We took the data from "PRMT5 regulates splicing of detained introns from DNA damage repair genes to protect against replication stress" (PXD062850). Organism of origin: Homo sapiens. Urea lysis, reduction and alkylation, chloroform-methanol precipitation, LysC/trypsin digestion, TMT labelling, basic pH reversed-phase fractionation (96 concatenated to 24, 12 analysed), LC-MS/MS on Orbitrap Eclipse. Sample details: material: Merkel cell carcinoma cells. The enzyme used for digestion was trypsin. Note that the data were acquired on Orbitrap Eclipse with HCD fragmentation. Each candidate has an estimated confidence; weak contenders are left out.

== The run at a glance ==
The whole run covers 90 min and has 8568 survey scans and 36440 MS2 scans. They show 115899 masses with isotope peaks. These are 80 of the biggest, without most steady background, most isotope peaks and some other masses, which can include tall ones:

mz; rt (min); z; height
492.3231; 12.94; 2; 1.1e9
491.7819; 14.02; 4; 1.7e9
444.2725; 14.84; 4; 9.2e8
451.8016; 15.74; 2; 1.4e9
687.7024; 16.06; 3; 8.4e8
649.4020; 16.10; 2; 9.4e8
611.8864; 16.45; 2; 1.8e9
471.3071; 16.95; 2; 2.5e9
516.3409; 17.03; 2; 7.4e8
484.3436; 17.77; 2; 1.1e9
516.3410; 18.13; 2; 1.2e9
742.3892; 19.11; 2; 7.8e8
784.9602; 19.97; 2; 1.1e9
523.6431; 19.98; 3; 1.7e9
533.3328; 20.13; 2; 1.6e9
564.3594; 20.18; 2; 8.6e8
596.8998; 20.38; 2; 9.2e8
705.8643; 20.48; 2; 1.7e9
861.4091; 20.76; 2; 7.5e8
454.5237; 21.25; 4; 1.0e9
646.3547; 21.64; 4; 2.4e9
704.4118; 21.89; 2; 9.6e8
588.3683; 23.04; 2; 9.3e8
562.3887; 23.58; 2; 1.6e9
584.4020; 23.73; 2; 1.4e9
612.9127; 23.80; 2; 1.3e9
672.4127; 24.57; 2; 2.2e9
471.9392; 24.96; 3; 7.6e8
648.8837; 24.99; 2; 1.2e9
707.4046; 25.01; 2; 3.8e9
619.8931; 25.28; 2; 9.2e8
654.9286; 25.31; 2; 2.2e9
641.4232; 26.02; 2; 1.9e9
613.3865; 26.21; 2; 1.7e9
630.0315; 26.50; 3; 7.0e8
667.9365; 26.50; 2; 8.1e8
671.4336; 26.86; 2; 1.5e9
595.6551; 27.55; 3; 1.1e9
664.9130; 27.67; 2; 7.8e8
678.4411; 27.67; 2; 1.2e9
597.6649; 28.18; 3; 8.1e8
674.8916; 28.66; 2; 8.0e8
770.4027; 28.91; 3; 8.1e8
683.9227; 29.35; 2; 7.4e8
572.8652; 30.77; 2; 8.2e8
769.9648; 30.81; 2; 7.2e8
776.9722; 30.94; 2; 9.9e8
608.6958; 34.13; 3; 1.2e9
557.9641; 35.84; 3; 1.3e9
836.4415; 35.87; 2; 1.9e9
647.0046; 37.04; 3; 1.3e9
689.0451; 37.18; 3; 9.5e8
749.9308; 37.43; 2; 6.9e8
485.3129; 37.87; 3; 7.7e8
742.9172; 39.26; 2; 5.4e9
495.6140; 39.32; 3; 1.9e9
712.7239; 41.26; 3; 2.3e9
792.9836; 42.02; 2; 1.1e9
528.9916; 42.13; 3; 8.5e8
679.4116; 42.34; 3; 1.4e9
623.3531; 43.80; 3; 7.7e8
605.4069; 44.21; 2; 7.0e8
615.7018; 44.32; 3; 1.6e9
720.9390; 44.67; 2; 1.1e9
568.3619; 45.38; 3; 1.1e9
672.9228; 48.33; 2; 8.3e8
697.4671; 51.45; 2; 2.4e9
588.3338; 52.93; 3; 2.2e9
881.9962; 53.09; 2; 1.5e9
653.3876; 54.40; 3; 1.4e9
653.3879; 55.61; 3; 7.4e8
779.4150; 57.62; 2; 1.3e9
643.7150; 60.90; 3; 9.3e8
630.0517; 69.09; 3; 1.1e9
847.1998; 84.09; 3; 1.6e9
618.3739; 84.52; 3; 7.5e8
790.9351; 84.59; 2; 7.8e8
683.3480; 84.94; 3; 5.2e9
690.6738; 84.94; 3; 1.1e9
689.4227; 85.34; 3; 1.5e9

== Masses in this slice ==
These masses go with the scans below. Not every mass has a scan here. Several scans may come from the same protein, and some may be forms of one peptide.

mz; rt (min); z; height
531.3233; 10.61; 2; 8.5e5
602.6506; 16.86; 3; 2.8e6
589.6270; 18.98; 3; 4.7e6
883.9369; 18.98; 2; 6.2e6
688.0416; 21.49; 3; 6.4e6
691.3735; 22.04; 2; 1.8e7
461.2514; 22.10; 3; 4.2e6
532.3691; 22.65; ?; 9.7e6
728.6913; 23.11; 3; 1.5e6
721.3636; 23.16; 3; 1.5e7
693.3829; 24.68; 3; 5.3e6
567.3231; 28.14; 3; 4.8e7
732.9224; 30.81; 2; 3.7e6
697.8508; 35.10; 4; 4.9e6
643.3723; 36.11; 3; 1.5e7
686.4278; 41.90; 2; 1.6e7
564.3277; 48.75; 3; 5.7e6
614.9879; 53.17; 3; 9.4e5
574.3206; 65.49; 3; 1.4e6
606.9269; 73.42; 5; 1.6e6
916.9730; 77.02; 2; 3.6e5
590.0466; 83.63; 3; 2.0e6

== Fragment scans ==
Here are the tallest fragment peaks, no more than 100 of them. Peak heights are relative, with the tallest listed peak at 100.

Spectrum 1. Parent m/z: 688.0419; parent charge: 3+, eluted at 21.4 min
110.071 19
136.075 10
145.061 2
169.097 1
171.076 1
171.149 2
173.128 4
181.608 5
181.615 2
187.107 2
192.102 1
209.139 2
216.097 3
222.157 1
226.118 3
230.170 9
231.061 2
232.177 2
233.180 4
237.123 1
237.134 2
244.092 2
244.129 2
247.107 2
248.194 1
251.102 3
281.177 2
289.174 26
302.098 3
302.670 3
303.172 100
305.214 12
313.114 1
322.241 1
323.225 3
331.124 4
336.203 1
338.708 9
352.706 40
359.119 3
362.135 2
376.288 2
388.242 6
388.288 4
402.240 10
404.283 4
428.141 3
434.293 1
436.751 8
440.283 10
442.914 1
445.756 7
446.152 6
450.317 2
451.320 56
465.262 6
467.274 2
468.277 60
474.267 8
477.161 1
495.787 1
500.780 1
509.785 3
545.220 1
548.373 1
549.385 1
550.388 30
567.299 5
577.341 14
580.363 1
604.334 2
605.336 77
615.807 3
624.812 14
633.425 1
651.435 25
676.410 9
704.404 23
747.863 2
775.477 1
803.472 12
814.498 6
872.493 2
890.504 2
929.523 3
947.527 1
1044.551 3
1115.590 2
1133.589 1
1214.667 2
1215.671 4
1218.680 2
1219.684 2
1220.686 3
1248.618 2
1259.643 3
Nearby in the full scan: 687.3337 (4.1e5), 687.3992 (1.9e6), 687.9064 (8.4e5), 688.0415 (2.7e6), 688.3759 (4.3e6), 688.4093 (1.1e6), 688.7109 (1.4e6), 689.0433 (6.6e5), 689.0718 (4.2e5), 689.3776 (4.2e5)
Best hit: [+304.2071]-YHVVSGADDYTVK[+304.2071] (prob. 0.99)
From: U3 small nucleolar RNA-associated protein 15 homolog (UTP15, Q8TED0)
Peaks accounted for: 110.071 = immonium H, 136.075 = immonium Y, 145.061 = internal SG, 169.097 = internal VS-H2O, 187.107 = internal VS, 209.139 = internal HV-CO, 216.097 = internal SGA, 226.118 = internal VSG-H2O, 231.061 = internal DD, 237.134 = internal HV, 244.092 = internal GAD, 244.129 = internal VSG, 302.098 = internal ADD, 303.172 = b(2)^2+, 305.214 = intact tag, 331.124 = internal SGAD, 336.203 = internal HVV, 352.706 = b(3)^2+, 359.119 = internal GADD, 402.240 = b(4)^2+, 434.293 = y(1)-NH3, 436.751 = b(5)-H2O^2+, 440.283 = a(1), 445.756 = b(5)^2+, 451.320 = y(1), 465.262 = y(5)^2+, 468.277 = b(1), 474.267 = b(6)^2+, 500.780 = b(7)-H2O^2+, 509.785 = b(7)^2+, 550.388 = y(2), 567.299 = b(8)^2+, 577.341 = a(2), 605.336 = b(2), 615.807 = b(9)-H2O^2+, 624.812 = b(9)^2+, 633.425 = y(3)-H2O, 651.435 = y(3), 676.410 = a(3), 704.404 = b(3), 747.863 = b(11)-H2O^2+, 775.477 = a(4), 803.472 = b(4), 814.498 = y(4), 872.493 = b(5)-H2O, 890.504 = b(5), 929.523 = y(5), 947.527 = b(6), 1044.551 = y(6), 1115.590 = y(7), 1133.589 = b(8), 1248.618 = b(9), 1259.643 = y(9)

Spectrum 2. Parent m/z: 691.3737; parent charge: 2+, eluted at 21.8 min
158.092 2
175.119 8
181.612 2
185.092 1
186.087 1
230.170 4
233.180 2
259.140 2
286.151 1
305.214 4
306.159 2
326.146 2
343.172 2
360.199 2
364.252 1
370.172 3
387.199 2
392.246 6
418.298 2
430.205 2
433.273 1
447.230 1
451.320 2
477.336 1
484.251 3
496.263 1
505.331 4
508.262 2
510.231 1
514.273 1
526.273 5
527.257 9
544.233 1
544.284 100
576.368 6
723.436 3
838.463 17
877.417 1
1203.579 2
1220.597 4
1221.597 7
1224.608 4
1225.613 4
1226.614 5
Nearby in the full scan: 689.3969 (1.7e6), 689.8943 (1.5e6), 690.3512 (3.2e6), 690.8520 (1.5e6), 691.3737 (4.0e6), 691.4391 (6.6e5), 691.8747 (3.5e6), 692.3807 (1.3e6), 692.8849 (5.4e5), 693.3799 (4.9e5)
Best hit: [+304.2071]-SLAFDPSGQR (prob. 0.99)
From: Probable cytosolic iron-sulfur protein assembly protein CIAO1 (CIAO1, O76071)
Peaks accounted for: 158.092 = y(1)-NH3, 175.119 = y(1), 185.092 = internal PS, 186.087 = internal GQ, 286.151 = y(2)-NH3, 305.214 = intact tag, 343.172 = y(3)-NH3, 360.199 = y(3), 364.252 = a(1), 370.172 = internal PSGQ, 392.246 = b(1), 430.205 = y(4)-NH3, 447.230 = y(4), 477.336 = a(2), 505.331 = b(2), 526.273 = y(5)-H2O, 527.257 = y(5)-NH3, 544.284 = y(5), 576.368 = b(3), 723.436 = b(4), 838.463 = b(5), 877.417 = y(8)

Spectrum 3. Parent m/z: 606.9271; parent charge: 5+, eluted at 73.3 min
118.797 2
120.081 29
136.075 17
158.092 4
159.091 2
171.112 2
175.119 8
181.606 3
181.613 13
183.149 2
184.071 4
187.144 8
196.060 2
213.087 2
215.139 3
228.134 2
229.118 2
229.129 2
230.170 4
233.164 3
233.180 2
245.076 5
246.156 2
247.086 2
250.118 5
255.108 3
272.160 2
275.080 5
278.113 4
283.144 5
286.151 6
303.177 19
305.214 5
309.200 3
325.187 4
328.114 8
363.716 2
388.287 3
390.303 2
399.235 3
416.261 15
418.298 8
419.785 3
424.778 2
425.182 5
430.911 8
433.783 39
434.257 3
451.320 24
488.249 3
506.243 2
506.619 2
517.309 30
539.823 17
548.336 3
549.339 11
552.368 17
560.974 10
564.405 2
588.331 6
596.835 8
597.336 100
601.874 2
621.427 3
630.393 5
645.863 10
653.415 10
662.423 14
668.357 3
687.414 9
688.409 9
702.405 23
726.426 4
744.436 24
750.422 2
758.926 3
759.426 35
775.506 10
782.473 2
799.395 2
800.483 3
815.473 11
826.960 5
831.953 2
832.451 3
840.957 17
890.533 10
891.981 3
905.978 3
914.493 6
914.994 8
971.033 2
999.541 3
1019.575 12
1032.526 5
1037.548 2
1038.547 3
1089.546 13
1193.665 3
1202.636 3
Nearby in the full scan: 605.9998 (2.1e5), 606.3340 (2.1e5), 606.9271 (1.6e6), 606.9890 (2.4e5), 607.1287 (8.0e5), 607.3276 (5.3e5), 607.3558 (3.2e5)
Best hit: [+304.2071]-EK[+304.2071]PDDPLNYFLGGC[+57.0215]AGGLTLGAR selected as M+1 (prob. 0.99)
From: NADH dehydrogenase [ubiquinone] 1 alpha subcomplex subunit 11 (NDUFA11, Q86Y39)
Peaks accounted for: 120.081 = immonium F, 136.075 = immonium Y, 158.092 = y(1)-NH3, 171.112 = internal LG, 175.119 = y(1), 187.144 = internal LT-CO, 213.087 = internal PD, 215.139 = internal LT, 228.134 = internal LN, 229.129 = y(2)-NH3, 246.156 = y(2), 250.118 = internal NY-CO, 272.160 = internal GLT, 275.080 = internal GGC[+57.0215], 278.113 = internal NY, 286.151 = y(3)-NH3, 303.177 = y(3), 305.214 = intact tag, 325.187 = internal PLN, 328.114 = internal PDD, 363.716 = y(8)-H2O^2+, 399.235 = y(4)-NH3, 416.261 = y(4), 424.778 = b(2)-H2O^2+, 425.182 = internal NYF, 433.783 = b(2)^2+, 434.257 = b(1), 488.249 = internal PLNY, 517.309 = y(5), 539.823 = b(4)^2+, 588.331 = b(5)-H2O^2+, 597.336 = b(5)^2+, 630.393 = y(6), 645.863 = b(6)^2+, 687.414 = y(7), 702.405 = b(7)^2+, 726.426 = y(8)-H2O, 744.436 = y(8), 750.422 = b(8)-H2O^2+, 759.426 = b(8)^2+, 815.473 = y(9), 831.953 = b(9)-H2O^2+, 832.451 = b(9)-NH3^2+, 840.957 = b(9)^2+, 905.978 = b(10)-NH3^2+, 914.493 = b(10)^2+, 914.994 = b(10)^2+ isotope, 971.033 = b(11)^2+, 999.541 = b(12)^2+, 1032.526 = y(11), 1089.546 = y(12), 1193.665 = b(5), 1202.636 = y(13)

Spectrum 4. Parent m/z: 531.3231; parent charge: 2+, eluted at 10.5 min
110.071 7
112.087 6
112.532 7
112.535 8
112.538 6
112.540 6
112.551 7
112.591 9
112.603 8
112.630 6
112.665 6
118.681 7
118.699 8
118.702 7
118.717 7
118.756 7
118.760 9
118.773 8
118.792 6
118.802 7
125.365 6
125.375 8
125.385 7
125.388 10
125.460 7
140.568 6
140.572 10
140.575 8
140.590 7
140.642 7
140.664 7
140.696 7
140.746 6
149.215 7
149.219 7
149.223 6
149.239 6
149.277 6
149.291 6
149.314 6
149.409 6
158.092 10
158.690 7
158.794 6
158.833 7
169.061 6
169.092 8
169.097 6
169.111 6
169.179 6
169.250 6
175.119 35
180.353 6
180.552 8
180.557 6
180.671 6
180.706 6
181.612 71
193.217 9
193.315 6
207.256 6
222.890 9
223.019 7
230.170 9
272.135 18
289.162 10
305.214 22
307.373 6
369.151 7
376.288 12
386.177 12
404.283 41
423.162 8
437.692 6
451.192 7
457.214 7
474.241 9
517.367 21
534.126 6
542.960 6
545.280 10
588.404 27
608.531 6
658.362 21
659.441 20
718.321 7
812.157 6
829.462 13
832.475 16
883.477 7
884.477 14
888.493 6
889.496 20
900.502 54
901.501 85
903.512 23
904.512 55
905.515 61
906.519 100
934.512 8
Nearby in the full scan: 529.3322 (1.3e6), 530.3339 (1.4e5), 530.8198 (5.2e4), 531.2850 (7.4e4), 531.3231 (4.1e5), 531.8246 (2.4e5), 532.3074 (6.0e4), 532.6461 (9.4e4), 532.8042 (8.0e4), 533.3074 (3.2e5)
Best hit: [+304.2071]-VIAANNR (prob. 0.99)
From: Inositol monophosphatase 1 (IMPA1, P29218)
Peaks accounted for: 112.087 = immonium R-NH3, 158.092 = y(1)-NH3, 175.119 = y(1), 272.135 = y(2)-NH3, 289.162 = y(2), 305.214 = intact tag, 376.288 = a(1), 386.177 = y(3)-NH3, 404.283 = b(1), 457.214 = y(4)-NH3, 474.241 = y(4), 517.367 = b(2), 545.280 = y(5), 588.404 = b(3), 658.362 = y(6), 659.441 = b(4)

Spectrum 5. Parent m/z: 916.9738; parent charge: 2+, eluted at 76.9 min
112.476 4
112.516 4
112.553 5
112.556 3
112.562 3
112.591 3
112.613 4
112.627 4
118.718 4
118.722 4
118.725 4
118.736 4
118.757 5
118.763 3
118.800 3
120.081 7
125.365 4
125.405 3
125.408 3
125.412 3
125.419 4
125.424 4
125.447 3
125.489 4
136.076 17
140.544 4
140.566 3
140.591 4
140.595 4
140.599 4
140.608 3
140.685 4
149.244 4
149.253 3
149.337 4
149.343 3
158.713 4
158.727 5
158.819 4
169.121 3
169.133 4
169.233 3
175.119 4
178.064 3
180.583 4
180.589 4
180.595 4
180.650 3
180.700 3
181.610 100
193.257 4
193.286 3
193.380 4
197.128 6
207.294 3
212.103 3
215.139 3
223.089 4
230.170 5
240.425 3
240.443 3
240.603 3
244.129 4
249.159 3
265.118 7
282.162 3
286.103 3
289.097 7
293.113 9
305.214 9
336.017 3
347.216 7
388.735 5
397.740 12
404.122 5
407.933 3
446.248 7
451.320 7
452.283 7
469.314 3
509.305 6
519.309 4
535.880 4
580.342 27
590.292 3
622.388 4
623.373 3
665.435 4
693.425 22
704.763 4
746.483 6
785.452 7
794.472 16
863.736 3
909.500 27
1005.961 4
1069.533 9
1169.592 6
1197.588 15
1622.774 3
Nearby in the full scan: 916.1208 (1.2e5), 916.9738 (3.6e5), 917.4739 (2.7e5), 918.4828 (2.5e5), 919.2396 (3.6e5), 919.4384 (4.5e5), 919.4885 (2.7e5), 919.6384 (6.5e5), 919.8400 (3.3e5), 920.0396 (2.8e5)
Best hit: [+304.2071]-FQLTDC[+57.0215]QIYEVL (prob. 0.99)
From: Dihydropyrimidinase-related protein 2 (DPYSL2, Q16555)
Peaks accounted for: 120.081 = immonium F, 136.076 = immonium Y, 305.214 = intact tag, 404.122 = internal DC[+57.0215]Q, 452.283 = b(1), 580.342 = b(2), 665.435 = a(3), 693.425 = b(3), 794.472 = b(4), 909.500 = b(5), 1069.533 = b(6), 1169.592 = a(7), 1197.588 = b(7)

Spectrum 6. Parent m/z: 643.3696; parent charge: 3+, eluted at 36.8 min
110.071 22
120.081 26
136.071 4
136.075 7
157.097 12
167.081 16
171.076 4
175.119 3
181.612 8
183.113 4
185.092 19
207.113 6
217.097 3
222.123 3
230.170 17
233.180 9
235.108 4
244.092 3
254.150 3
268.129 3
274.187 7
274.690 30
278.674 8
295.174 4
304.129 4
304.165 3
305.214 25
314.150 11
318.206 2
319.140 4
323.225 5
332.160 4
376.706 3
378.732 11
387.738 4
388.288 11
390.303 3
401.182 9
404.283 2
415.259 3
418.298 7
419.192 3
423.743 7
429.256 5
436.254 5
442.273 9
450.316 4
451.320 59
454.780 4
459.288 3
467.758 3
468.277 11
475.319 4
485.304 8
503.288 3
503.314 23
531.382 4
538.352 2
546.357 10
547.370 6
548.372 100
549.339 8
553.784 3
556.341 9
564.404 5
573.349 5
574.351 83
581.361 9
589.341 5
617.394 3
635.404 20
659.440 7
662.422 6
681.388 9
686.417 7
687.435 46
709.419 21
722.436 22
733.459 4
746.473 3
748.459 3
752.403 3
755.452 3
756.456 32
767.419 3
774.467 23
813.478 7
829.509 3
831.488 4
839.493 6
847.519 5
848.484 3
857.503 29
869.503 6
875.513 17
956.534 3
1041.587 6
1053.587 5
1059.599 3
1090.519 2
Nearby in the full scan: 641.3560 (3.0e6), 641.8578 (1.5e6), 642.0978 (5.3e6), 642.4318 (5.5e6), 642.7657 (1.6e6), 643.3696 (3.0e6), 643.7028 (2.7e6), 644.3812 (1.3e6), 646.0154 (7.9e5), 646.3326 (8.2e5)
Best hit: [+304.2071]-PTALSTPSFSSPK[+304.2071] (prob. 0.99)
From: MORC family CW-type zinc finger protein 3 (MORC3, Q14149)
Peaks accounted for: 120.081 = immonium F, 157.097 = internal PS-CO, 167.081 = internal PS-H2O, 185.092 = internal PS, 207.113 = internal SF-CO, 217.097 = internal SF-H2O, 235.108 = internal SF, 274.690 = y(2)^2+, 305.214 = intact tag, 314.150 = internal PSF-H2O, 318.206 = y(3)^2+, 332.160 = internal PSF, 419.192 = internal PSFS, 451.320 = y(1), 475.319 = a(2), 485.304 = b(2)-H2O, 503.314 = b(2), 546.357 = a(3), 548.372 = y(2), 556.341 = b(3)-H2O, 574.351 = b(3), 617.394 = y(3)-H2O, 635.404 = y(3), 659.440 = a(4), 687.435 = b(4), 722.436 = y(4), 746.473 = a(5), 756.456 = b(5)-H2O, 774.467 = b(5), 847.519 = a(6), 857.503 = b(6)-H2O, 869.503 = y(5), 875.513 = b(6), 956.534 = y(6), 1041.587 = b(8)-H2O, 1053.587 = y(7), 1059.599 = b(8)

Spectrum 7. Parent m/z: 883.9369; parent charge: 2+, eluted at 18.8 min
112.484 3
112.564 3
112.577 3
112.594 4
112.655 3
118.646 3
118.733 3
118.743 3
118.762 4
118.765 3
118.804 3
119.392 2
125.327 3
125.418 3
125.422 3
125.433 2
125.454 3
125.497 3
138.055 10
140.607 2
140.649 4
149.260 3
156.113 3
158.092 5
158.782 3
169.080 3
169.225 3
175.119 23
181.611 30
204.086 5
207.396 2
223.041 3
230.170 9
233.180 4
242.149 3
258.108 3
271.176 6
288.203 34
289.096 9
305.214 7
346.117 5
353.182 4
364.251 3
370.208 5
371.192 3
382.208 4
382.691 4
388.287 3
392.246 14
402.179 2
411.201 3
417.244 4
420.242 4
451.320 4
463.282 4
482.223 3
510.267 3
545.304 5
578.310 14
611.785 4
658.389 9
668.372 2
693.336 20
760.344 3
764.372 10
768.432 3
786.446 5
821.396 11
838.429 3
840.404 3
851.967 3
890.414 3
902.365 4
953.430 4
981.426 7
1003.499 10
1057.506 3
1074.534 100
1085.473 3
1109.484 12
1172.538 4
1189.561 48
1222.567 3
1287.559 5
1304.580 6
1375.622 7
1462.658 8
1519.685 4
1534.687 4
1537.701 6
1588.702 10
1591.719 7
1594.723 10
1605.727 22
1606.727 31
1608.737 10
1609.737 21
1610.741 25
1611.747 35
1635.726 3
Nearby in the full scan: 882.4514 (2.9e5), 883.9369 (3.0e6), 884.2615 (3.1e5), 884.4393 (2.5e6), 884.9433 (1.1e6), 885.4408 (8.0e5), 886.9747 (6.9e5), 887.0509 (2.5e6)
Best hit: [+304.2071]-SADDAGC[+57.0215]QLQELR (prob. 0.99)
From: MORC family CW-type zinc finger protein 3 (MORC3, Q14149)
Peaks accounted for: 158.092 = y(1)-NH3, 175.119 = y(1), 242.149 = internal QL, 258.108 = internal QE, 271.176 = y(2)-NH3, 288.203 = y(2), 289.096 = internal C[+57.0215]Q, 305.214 = intact tag, 346.117 = internal GC[+57.0215]Q, 353.182 = internal LQE-H2O, 364.251 = a(1), 370.208 = internal QLQ, 371.192 = internal LQE, 392.246 = b(1), 402.179 = internal C[+57.0215]QL, 417.244 = y(3), 463.282 = b(2), 545.304 = y(4), 578.310 = b(3), 658.389 = y(5), 693.336 = b(4), 764.372 = b(5), 768.432 = y(6)-H2O, 786.446 = y(6), 821.396 = b(6), 953.430 = a(7), 981.426 = b(7), 1003.499 = y(8), 1057.506 = y(9)-NH3, 1074.534 = y(9), 1109.484 = b(8), 1172.538 = y(10)-NH3, 1189.561 = y(10), 1222.567 = b(9), 1287.559 = y(11)-NH3, 1304.580 = y(11), 1375.622 = y(12)

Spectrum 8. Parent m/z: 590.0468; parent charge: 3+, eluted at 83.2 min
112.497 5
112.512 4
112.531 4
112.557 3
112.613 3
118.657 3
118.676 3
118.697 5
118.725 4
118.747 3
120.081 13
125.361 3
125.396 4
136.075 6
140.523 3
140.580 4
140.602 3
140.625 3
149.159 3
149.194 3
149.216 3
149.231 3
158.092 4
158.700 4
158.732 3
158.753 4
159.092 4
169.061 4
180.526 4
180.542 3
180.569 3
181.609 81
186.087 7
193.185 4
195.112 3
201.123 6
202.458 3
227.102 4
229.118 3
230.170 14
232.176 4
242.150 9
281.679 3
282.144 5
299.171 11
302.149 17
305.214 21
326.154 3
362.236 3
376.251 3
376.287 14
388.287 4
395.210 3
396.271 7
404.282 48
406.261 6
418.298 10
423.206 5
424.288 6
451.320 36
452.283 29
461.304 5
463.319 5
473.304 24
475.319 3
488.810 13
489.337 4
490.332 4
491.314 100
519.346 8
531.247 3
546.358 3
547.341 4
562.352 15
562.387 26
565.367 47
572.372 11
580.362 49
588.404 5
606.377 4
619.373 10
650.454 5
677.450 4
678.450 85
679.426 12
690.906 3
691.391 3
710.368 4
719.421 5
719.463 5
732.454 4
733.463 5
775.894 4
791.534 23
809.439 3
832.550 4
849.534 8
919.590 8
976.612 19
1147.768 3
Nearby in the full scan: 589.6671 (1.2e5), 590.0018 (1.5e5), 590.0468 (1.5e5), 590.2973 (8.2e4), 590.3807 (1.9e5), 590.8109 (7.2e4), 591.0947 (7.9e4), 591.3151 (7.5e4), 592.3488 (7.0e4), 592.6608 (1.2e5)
Best hit: [+304.2071]-FLLLQGLVEK[+304.2071] (prob. 0.99)
From: U3 small nucleolar RNA-associated protein 15 homolog (UTP15, Q8TED0)
Peaks accounted for: 120.081 = immonium F, 281.679 = y(2)-H2O^2+, 299.171 = internal LQG, 305.214 = intact tag, 424.288 = a(1), 451.320 = y(1), 452.283 = b(1), 562.352 = y(2)-H2O, 565.367 = b(2), 580.362 = y(2), 650.454 = a(3), 678.450 = b(3), 679.426 = y(3), 791.534 = b(4), 849.534 = y(5), 919.590 = b(5), 976.612 = b(6)

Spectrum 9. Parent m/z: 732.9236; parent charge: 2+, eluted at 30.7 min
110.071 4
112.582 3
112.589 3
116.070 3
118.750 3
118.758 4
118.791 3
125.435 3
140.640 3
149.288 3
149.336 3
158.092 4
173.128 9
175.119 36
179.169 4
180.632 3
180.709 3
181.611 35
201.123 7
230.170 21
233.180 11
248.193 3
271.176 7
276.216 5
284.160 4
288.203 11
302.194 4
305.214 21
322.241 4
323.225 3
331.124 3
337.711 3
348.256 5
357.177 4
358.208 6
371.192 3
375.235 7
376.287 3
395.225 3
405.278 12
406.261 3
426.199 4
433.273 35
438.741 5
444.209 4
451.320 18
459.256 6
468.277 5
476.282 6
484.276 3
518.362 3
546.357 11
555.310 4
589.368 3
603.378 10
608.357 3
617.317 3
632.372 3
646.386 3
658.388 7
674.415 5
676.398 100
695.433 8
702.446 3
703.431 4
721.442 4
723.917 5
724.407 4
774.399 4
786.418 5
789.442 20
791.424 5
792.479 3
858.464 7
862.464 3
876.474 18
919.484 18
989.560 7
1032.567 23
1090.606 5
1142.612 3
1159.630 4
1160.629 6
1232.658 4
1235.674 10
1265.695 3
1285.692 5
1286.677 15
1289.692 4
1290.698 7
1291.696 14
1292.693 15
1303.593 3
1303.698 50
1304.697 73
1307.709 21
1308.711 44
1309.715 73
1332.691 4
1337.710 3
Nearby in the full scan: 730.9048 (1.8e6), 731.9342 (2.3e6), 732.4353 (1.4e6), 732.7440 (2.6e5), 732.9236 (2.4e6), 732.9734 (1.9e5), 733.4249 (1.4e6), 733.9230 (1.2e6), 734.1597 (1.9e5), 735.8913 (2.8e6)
Best hit: [+304.2071]-QLGADSLTSLR (prob. 0.99)
From: Transcription factor BTF3 (BTF3, P20290) (or a close relative)
Peaks accounted for: 158.092 = y(1)-NH3, 175.119 = y(1), 271.176 = y(2)-NH3, 288.203 = y(2), 305.214 = intact tag, 331.124 = internal GADS, 357.177 = internal LGAD, 358.208 = y(3)-NH3, 375.235 = y(3), 405.278 = a(1), 433.273 = b(1), 459.256 = y(4)-NH3, 476.282 = y(4), 518.362 = a(2), 546.357 = b(2), 589.368 = y(5), 603.378 = b(3), 658.388 = y(6)-H2O, 674.415 = b(4), 676.398 = y(6), 723.917 = precursor-H2O^2+, 724.407 = precursor-NH3^2+, 774.399 = y(7)-NH3, 789.442 = b(5), 791.424 = y(7), 858.464 = b(6)-H2O, 862.464 = y(8), 876.474 = b(6), 919.484 = y(9), 989.560 = b(7), 1032.567 = y(10), 1090.606 = b(8), 1159.630 = b(9)-H2O

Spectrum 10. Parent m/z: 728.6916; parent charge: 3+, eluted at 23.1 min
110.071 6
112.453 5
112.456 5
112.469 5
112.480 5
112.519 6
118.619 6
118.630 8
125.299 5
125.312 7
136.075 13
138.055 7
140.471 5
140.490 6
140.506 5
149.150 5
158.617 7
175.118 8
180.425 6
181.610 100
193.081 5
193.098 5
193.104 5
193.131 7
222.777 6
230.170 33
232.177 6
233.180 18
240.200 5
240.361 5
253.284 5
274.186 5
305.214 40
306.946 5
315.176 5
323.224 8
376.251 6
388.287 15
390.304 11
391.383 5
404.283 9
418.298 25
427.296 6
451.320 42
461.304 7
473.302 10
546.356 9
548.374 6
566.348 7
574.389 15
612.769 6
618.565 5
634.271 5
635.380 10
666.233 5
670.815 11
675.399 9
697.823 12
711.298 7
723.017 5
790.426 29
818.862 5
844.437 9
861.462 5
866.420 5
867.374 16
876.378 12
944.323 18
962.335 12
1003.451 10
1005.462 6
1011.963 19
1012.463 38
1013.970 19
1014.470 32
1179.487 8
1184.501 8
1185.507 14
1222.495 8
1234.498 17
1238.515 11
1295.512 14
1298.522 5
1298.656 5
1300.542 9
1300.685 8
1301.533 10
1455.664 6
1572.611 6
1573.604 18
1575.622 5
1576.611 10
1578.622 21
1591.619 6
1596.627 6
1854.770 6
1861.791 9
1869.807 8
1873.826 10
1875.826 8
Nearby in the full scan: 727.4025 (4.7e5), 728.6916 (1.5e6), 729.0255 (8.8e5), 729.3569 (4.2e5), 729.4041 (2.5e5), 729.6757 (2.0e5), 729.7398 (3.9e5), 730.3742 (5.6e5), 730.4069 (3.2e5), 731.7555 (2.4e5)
Best hit: [+304.2071]-LQEDAVENDDYDK[+304.2071] with a sodium ion in place of a proton (+21.982 Da) (unlocalised) (prob. 0.90)
From: Disrupted in schizophrenia 1 protein (DISC1, Q9NRI5)
Peaks accounted for: 136.075 = immonium Y, 305.214 = intact tag, 390.304 = a(1), 418.298 = b(1), 451.320 = y(1), 546.356 = b(2), 566.348 = y(2), 612.769 = y(7)^2+, 675.399 = b(3), 697.823 = y(9)^2+, 723.017 = precursor-NH3^3+, 790.426 = b(4), 844.437 = y(4), 861.462 = b(5), 1455.664 = b(10)

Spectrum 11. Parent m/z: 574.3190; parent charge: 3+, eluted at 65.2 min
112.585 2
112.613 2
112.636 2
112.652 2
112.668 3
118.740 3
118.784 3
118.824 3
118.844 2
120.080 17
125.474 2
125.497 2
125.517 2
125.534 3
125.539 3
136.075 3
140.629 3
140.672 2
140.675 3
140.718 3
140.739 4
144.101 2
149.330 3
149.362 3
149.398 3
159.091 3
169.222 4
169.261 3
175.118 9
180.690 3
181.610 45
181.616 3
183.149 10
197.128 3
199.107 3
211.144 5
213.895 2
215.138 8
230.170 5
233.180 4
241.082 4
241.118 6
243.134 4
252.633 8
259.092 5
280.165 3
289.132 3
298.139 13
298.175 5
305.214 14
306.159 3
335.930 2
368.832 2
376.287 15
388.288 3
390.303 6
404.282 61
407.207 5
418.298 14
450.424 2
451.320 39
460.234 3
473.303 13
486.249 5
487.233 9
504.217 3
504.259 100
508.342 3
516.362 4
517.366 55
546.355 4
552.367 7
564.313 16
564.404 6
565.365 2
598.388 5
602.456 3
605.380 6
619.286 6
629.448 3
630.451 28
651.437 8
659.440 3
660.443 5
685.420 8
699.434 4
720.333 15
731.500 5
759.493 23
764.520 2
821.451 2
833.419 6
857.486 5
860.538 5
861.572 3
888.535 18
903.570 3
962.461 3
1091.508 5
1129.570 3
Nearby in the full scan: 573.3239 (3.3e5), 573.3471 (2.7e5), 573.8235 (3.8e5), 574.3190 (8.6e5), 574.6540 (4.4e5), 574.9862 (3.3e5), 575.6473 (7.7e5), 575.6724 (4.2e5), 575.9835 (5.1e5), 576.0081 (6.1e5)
Best hit: [+304.2071]-VLLEELTDPTMR (prob. 0.99)
From: Ankyrin repeat and SAM domain-containing protein 1A (ANKS1A, Q92625)
Peaks accounted for: 175.118 = y(1), 197.128 = internal LT-H2O, 199.107 = internal PT, 215.138 = internal LT, 241.082 = internal EE-H2O, 243.134 = internal LE, 252.633 = y(4)^2+, 259.092 = internal EE, 289.132 = y(2)-NH3, 305.214 = intact tag, 306.159 = y(2), 376.287 = a(1), 404.282 = b(1), 407.207 = y(3), 486.249 = y(4)-H2O, 487.233 = y(4)-NH3, 504.259 = y(4), 517.366 = b(2), 602.456 = a(3), 619.286 = y(5), 630.451 = b(3), 720.333 = y(6), 731.500 = a(4), 759.493 = b(4), 833.419 = y(7), 860.538 = a(5), 888.535 = b(5), 962.461 = y(8), 1091.508 = y(9)

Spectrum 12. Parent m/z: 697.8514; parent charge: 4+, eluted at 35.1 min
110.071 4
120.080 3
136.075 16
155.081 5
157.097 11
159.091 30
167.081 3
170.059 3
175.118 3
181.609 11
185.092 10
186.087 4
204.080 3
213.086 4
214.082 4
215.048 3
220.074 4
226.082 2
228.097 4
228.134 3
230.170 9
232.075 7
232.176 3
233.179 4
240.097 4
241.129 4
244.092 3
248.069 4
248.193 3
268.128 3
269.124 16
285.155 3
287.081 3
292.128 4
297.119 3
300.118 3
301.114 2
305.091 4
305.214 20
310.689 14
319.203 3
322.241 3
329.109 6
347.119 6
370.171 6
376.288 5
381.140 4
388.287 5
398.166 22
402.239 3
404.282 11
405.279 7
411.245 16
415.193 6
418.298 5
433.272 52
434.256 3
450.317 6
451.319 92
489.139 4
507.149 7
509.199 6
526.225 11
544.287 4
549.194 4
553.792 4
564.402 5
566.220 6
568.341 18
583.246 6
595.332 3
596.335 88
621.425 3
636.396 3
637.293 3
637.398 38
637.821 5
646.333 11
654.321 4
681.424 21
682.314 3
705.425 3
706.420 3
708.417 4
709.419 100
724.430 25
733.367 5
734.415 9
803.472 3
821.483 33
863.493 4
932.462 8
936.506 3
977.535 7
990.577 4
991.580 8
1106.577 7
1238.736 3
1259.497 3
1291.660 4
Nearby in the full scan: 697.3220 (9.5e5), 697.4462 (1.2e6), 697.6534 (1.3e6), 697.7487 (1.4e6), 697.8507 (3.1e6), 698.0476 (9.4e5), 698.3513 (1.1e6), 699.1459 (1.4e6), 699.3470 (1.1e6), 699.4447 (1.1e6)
Best hit: [+304.2071]-QYLPGNEQGVAC[+57.0215]SGSDPSWK[+304.2071] (prob. 0.99)
From: Probable cytosolic iron-sulfur protein assembly protein CIAO1 (CIAO1, O76071)
Peaks accounted for: 136.075 = immonium Y, 155.081 = internal PG, 157.097 = internal GV, 159.091 = immonium W, 167.081 = internal PS-H2O, 185.092 = internal PS, 186.087 = internal QG, 204.080 = internal AC[+57.0215]-CO, 213.086 = internal DP, 220.074 = internal C[+57.0215]S-CO, 226.082 = internal NE-H2O, 228.134 = internal GVA, 232.075 = internal AC[+57.0215], 244.092 = internal NE, 248.069 = internal C[+57.0215]S, 269.124 = internal PGN, 285.155 = internal QGV, 287.081 = internal C[+57.0215]SG-H2O, 300.118 = internal SDP, 301.114 = internal GNE, 305.091 = internal C[+57.0215]SG, 305.214 = intact tag, 310.689 = y(2)-NH3^2+, 319.203 = y(2)^2+, 347.119 = internal SGSD, 398.166 = internal PGNE, 402.239 = y(4)-H2O^2+, 405.279 = a(1), 411.245 = y(4)^2+, 433.272 = b(1), 451.319 = y(1), 526.225 = internal PGNEQ, 568.341 = a(2), 583.246 = internal PGNEQG, 596.335 = b(2), 637.398 = y(2), 681.424 = a(3), 706.420 = y(3)-H2O, 709.419 = b(3), 724.430 = y(3), 803.472 = y(4)-H2O, 821.483 = y(4), 863.493 = b(5), 936.506 = y(5), 977.535 = b(6), 1106.577 = b(7), 1291.660 = b(9)

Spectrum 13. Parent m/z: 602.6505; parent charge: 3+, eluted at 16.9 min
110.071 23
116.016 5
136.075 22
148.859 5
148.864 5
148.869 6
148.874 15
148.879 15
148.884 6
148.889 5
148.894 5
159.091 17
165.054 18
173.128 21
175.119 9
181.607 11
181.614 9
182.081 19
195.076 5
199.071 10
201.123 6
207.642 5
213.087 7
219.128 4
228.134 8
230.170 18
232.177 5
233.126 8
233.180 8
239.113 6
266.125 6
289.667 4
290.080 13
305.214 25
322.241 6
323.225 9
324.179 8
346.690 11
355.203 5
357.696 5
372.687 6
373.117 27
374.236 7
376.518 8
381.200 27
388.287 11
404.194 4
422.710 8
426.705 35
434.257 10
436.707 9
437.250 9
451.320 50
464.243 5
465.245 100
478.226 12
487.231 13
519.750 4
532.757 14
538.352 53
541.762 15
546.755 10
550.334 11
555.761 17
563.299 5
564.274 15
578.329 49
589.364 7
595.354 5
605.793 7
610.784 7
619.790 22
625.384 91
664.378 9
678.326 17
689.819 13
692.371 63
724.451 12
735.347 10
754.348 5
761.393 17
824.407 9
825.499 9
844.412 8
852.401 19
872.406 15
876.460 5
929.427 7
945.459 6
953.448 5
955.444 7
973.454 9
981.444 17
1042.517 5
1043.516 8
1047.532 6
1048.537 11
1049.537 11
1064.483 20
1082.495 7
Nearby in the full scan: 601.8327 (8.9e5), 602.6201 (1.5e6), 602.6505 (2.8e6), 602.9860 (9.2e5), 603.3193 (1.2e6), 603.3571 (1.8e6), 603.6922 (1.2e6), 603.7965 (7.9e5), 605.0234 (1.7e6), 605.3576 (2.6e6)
Best hit: [+304.2071]-C[+57.0215]LNC[+57.0215]ETVSSK[+304.2071] (prob. 0.99)
From: Ubiquitin carboxyl-terminal hydrolase 46 (USP46, P62068)
Peaks accounted for: 305.214 = intact tag, 437.250 = a(1), 451.320 = y(1), 465.245 = b(1), 538.352 = y(2), 550.334 = a(2), 578.329 = b(2), 625.384 = y(3), 664.378 = a(3), 692.371 = b(3), 724.451 = y(4), 824.407 = a(4), 825.499 = y(5), 852.401 = b(4), 953.448 = a(5), 981.444 = b(5), 1064.483 = b(6)-H2O, 1082.495 = b(6)

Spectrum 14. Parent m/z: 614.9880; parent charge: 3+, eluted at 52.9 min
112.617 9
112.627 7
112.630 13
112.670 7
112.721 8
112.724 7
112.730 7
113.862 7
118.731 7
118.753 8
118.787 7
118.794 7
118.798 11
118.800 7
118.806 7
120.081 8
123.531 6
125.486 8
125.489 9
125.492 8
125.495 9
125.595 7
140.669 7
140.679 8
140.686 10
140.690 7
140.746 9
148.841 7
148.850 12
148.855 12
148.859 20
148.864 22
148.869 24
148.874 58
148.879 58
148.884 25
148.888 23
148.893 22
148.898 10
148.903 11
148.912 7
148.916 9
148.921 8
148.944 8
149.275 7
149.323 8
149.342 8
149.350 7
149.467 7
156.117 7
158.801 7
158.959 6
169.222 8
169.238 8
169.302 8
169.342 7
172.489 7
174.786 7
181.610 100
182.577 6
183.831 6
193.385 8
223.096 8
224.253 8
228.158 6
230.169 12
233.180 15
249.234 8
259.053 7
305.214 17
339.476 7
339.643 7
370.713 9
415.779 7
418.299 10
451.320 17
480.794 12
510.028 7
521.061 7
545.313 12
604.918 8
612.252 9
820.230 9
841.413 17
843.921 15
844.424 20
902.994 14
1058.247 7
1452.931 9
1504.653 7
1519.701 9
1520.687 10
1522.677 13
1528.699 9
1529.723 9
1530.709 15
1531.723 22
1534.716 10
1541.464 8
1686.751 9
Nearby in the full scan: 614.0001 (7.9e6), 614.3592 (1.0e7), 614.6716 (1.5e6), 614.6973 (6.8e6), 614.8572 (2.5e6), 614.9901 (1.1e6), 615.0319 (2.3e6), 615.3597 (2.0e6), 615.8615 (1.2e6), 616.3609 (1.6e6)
Best hit: unidentified

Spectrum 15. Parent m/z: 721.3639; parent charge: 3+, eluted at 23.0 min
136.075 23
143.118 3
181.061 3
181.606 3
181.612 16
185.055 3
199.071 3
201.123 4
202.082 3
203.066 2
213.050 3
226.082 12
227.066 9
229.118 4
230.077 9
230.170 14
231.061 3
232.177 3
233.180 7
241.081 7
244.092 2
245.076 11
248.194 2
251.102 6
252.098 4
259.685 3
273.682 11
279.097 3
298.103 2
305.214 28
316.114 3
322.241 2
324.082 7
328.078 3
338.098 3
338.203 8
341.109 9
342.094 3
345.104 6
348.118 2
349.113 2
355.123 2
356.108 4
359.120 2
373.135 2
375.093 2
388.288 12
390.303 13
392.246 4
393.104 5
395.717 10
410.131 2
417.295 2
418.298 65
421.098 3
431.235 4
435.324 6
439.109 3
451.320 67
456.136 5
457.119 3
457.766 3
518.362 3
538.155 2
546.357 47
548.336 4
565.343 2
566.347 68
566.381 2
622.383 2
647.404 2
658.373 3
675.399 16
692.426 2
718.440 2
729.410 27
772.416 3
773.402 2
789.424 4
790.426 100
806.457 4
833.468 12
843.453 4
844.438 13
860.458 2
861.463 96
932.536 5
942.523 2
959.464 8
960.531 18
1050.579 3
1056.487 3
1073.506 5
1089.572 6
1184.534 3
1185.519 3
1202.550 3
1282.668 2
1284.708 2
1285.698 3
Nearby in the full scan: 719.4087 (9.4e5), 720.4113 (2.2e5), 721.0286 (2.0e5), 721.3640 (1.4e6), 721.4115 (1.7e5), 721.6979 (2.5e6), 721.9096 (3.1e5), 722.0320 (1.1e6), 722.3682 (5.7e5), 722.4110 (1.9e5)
Relative to scan 10, the neutral mass is about 21.98 Da lighter. Recurring here: scan 10's b(1), b(2), b(3), b(4), b(5), y(1), y(2) and y(4).
Best hit: [+304.2071]-LQEDAVENDDYDK[+304.2071] (prob. 0.99)
From: Disrupted in schizophrenia 1 protein (DISC1, Q9NRI5)
Peaks accounted for: 136.075 = immonium Y, 201.123 = internal VE-CO, 202.082 = internal ND-CO, 203.066 = internal DD-CO, 226.082 = internal EN-H2O, 227.066 = internal ED-H2O, 229.118 = internal VE, 230.077 = internal ND, 231.061 = internal DD, 244.092 = internal EN, 245.076 = internal ED, 251.102 = internal DY-CO, 279.097 = internal DY, 298.103 = internal EDA-H2O, 305.214 = intact tag, 316.114 = internal EDA, 341.109 = internal END-H2O, 345.104 = internal NDD, 355.123 = internal QED-H2O, 359.120 = internal END, 373.135 = internal QED, 390.303 = a(1), 418.298 = b(1), 451.320 = y(1), 518.362 = a(2), 546.357 = b(2), 548.336 = y(2)-H2O, 566.347 = y(2), 647.404 = a(3), 658.373 = b(3)-NH3, 675.399 = b(3), 729.410 = y(3), 772.416 = b(4)-H2O, 773.402 = b(4)-NH3, 790.426 = b(4), 833.468 = a(5), 843.453 = b(5)-H2O, 844.438 = y(4), 861.463 = b(5), 932.536 = a(6), 942.523 = b(6)-H2O, 959.464 = y(5), 960.531 = b(6), 1056.487 = y(6)-NH3, 1073.506 = y(6), 1089.572 = b(7), 1184.534 = y(7)-H2O, 1185.519 = y(7)-NH3, 1202.550 = y(7)

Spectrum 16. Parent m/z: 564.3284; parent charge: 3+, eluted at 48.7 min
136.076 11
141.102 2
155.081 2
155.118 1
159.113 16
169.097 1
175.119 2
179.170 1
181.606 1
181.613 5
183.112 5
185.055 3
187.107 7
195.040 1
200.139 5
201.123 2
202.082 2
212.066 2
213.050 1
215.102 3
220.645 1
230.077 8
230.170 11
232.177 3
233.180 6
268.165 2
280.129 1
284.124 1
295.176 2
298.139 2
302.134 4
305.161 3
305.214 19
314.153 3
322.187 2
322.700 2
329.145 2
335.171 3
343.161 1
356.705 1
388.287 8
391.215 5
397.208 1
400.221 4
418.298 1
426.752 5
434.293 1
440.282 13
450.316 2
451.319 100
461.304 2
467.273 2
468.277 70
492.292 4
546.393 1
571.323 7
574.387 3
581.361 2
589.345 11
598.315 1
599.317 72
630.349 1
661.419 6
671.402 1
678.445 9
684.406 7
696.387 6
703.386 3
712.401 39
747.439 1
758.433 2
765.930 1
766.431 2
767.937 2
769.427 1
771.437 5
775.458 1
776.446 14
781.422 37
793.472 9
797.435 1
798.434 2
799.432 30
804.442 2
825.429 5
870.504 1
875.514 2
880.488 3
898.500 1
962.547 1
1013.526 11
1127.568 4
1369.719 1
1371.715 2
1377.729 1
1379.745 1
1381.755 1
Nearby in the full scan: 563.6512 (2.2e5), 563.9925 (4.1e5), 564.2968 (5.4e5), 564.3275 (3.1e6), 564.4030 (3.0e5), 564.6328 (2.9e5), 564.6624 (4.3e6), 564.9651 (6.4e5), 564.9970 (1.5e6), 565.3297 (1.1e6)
Best hit: [+304.2071]-YMLSVDNLK[+304.2071] (prob. 0.99)
From: Dynamin-1 (DNM1, Q05193)
Peaks accounted for: 136.076 = immonium Y, 159.113 = internal SV-CO, 169.097 = internal SV-H2O, 183.112 = internal LS-H2O, 187.107 = internal SV, 201.123 = internal LS, 202.082 = internal DN-CO, 215.102 = internal VD, 230.077 = internal DN, 284.124 = internal SVD-H2O, 302.134 = internal SVD, 305.214 = intact tag, 329.145 = internal VDN, 343.161 = internal DNL, 434.293 = y(1)-NH3, 440.282 = a(1), 451.319 = y(1), 468.277 = b(1), 546.393 = y(2)-H2O, 571.323 = a(2), 599.317 = b(2), 661.419 = y(3)-NH3, 678.445 = y(3), 684.406 = a(3), 712.401 = b(3), 771.437 = a(4), 775.458 = y(4)-H2O, 776.446 = y(4)-NH3, 781.422 = b(4)-H2O, 793.472 = y(4), 799.432 = b(4), 870.504 = a(5), 875.514 = y(5)-NH3, 880.488 = b(5)-H2O, 898.500 = b(5), 962.547 = y(6)-NH3, 1013.526 = b(6), 1127.568 = b(7)

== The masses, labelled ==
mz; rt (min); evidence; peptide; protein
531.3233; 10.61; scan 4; [+304.2071]-VIAANNR; IMPA1
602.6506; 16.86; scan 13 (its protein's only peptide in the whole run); [+304.2071]-C[+57.0215]LNC[+57.0215]ETVSSK[+304.2071]; USP46 (rests on one peptide)
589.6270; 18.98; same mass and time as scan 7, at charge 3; [+304.2071]-SADDAGC[+57.0215]QLQELR; MORC3
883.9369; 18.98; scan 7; [+304.2071]-SADDAGC[+57.0215]QLQELR; MORC3
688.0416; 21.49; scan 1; [+304.2071]-YHVVSGADDYTVK[+304.2071]; UTP15
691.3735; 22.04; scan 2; [+304.2071]-SLAFDPSGQR; CIAO1
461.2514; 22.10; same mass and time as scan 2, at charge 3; [+304.2071]-SLAFDPSGQR; CIAO1
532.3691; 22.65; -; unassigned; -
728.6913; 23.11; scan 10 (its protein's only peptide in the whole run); [+304.2071]-LQEDAVENDDYDK[+304.2071] plus a sodium ion in place of a proton (+21.982 Da), site not determined; DISC1 (rests on one peptide)
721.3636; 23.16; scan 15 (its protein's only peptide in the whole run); [+304.2071]-LQEDAVENDDYDK[+304.2071]; DISC1 (rests on one peptide)
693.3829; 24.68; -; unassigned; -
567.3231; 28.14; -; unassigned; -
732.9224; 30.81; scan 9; [+304.2071]-QLGADSLTSLR; BTF3 (or a close relative)
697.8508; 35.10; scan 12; [+304.2071]-QYLPGNEQGVAC[+57.0215]SGSDPSWK[+304.2071]; CIAO1
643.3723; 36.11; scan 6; [+304.2071]-PTALSTPSFSSPK[+304.2071]; MORC3
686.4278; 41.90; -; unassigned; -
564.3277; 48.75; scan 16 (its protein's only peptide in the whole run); [+304.2071]-YMLSVDNLK[+304.2071]; DNM1 (rests on one peptide)
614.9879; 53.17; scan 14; unassigned; -
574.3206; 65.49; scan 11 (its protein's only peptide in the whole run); [+304.2071]-VLLEELTDPTMR; ANKS1A (rests on one peptide)
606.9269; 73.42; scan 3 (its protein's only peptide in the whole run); [+304.2071]-EK[+304.2071]PDDPLNYFLGGC[+57.0215]AGGLTLGAR selected as M+1; NDUFA11 (rests on one peptide)
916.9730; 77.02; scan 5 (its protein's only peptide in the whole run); [+304.2071]-FQLTDC[+57.0215]QIYEVL; DPYSL2 (rests on one peptide)
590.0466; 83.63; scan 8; [+304.2071]-FLLLQGLVEK[+304.2071]; UTP15

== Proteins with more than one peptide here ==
- Scans 1 and 8: 2 peptides of U3 small nucleolar RNA-associated protein 15 homolog (UTP15, Q8TED0). These scans cover residues 135-147 and 463-472 of its 518 residues.
- Scans 2 and 12: 2 peptides of Probable cytosolic iron-sulfur protein assembly protein CIAO1 (CIAO1, O76071). These scans cover residues 199-208 and 223-242 of its 339 residues.
- Scans 6 and 7: 2 peptides of MORC family CW-type zinc finger protein 3 (MORC3, Q14149). These scans cover residues 493-505 and 688-700 of its 939 residues.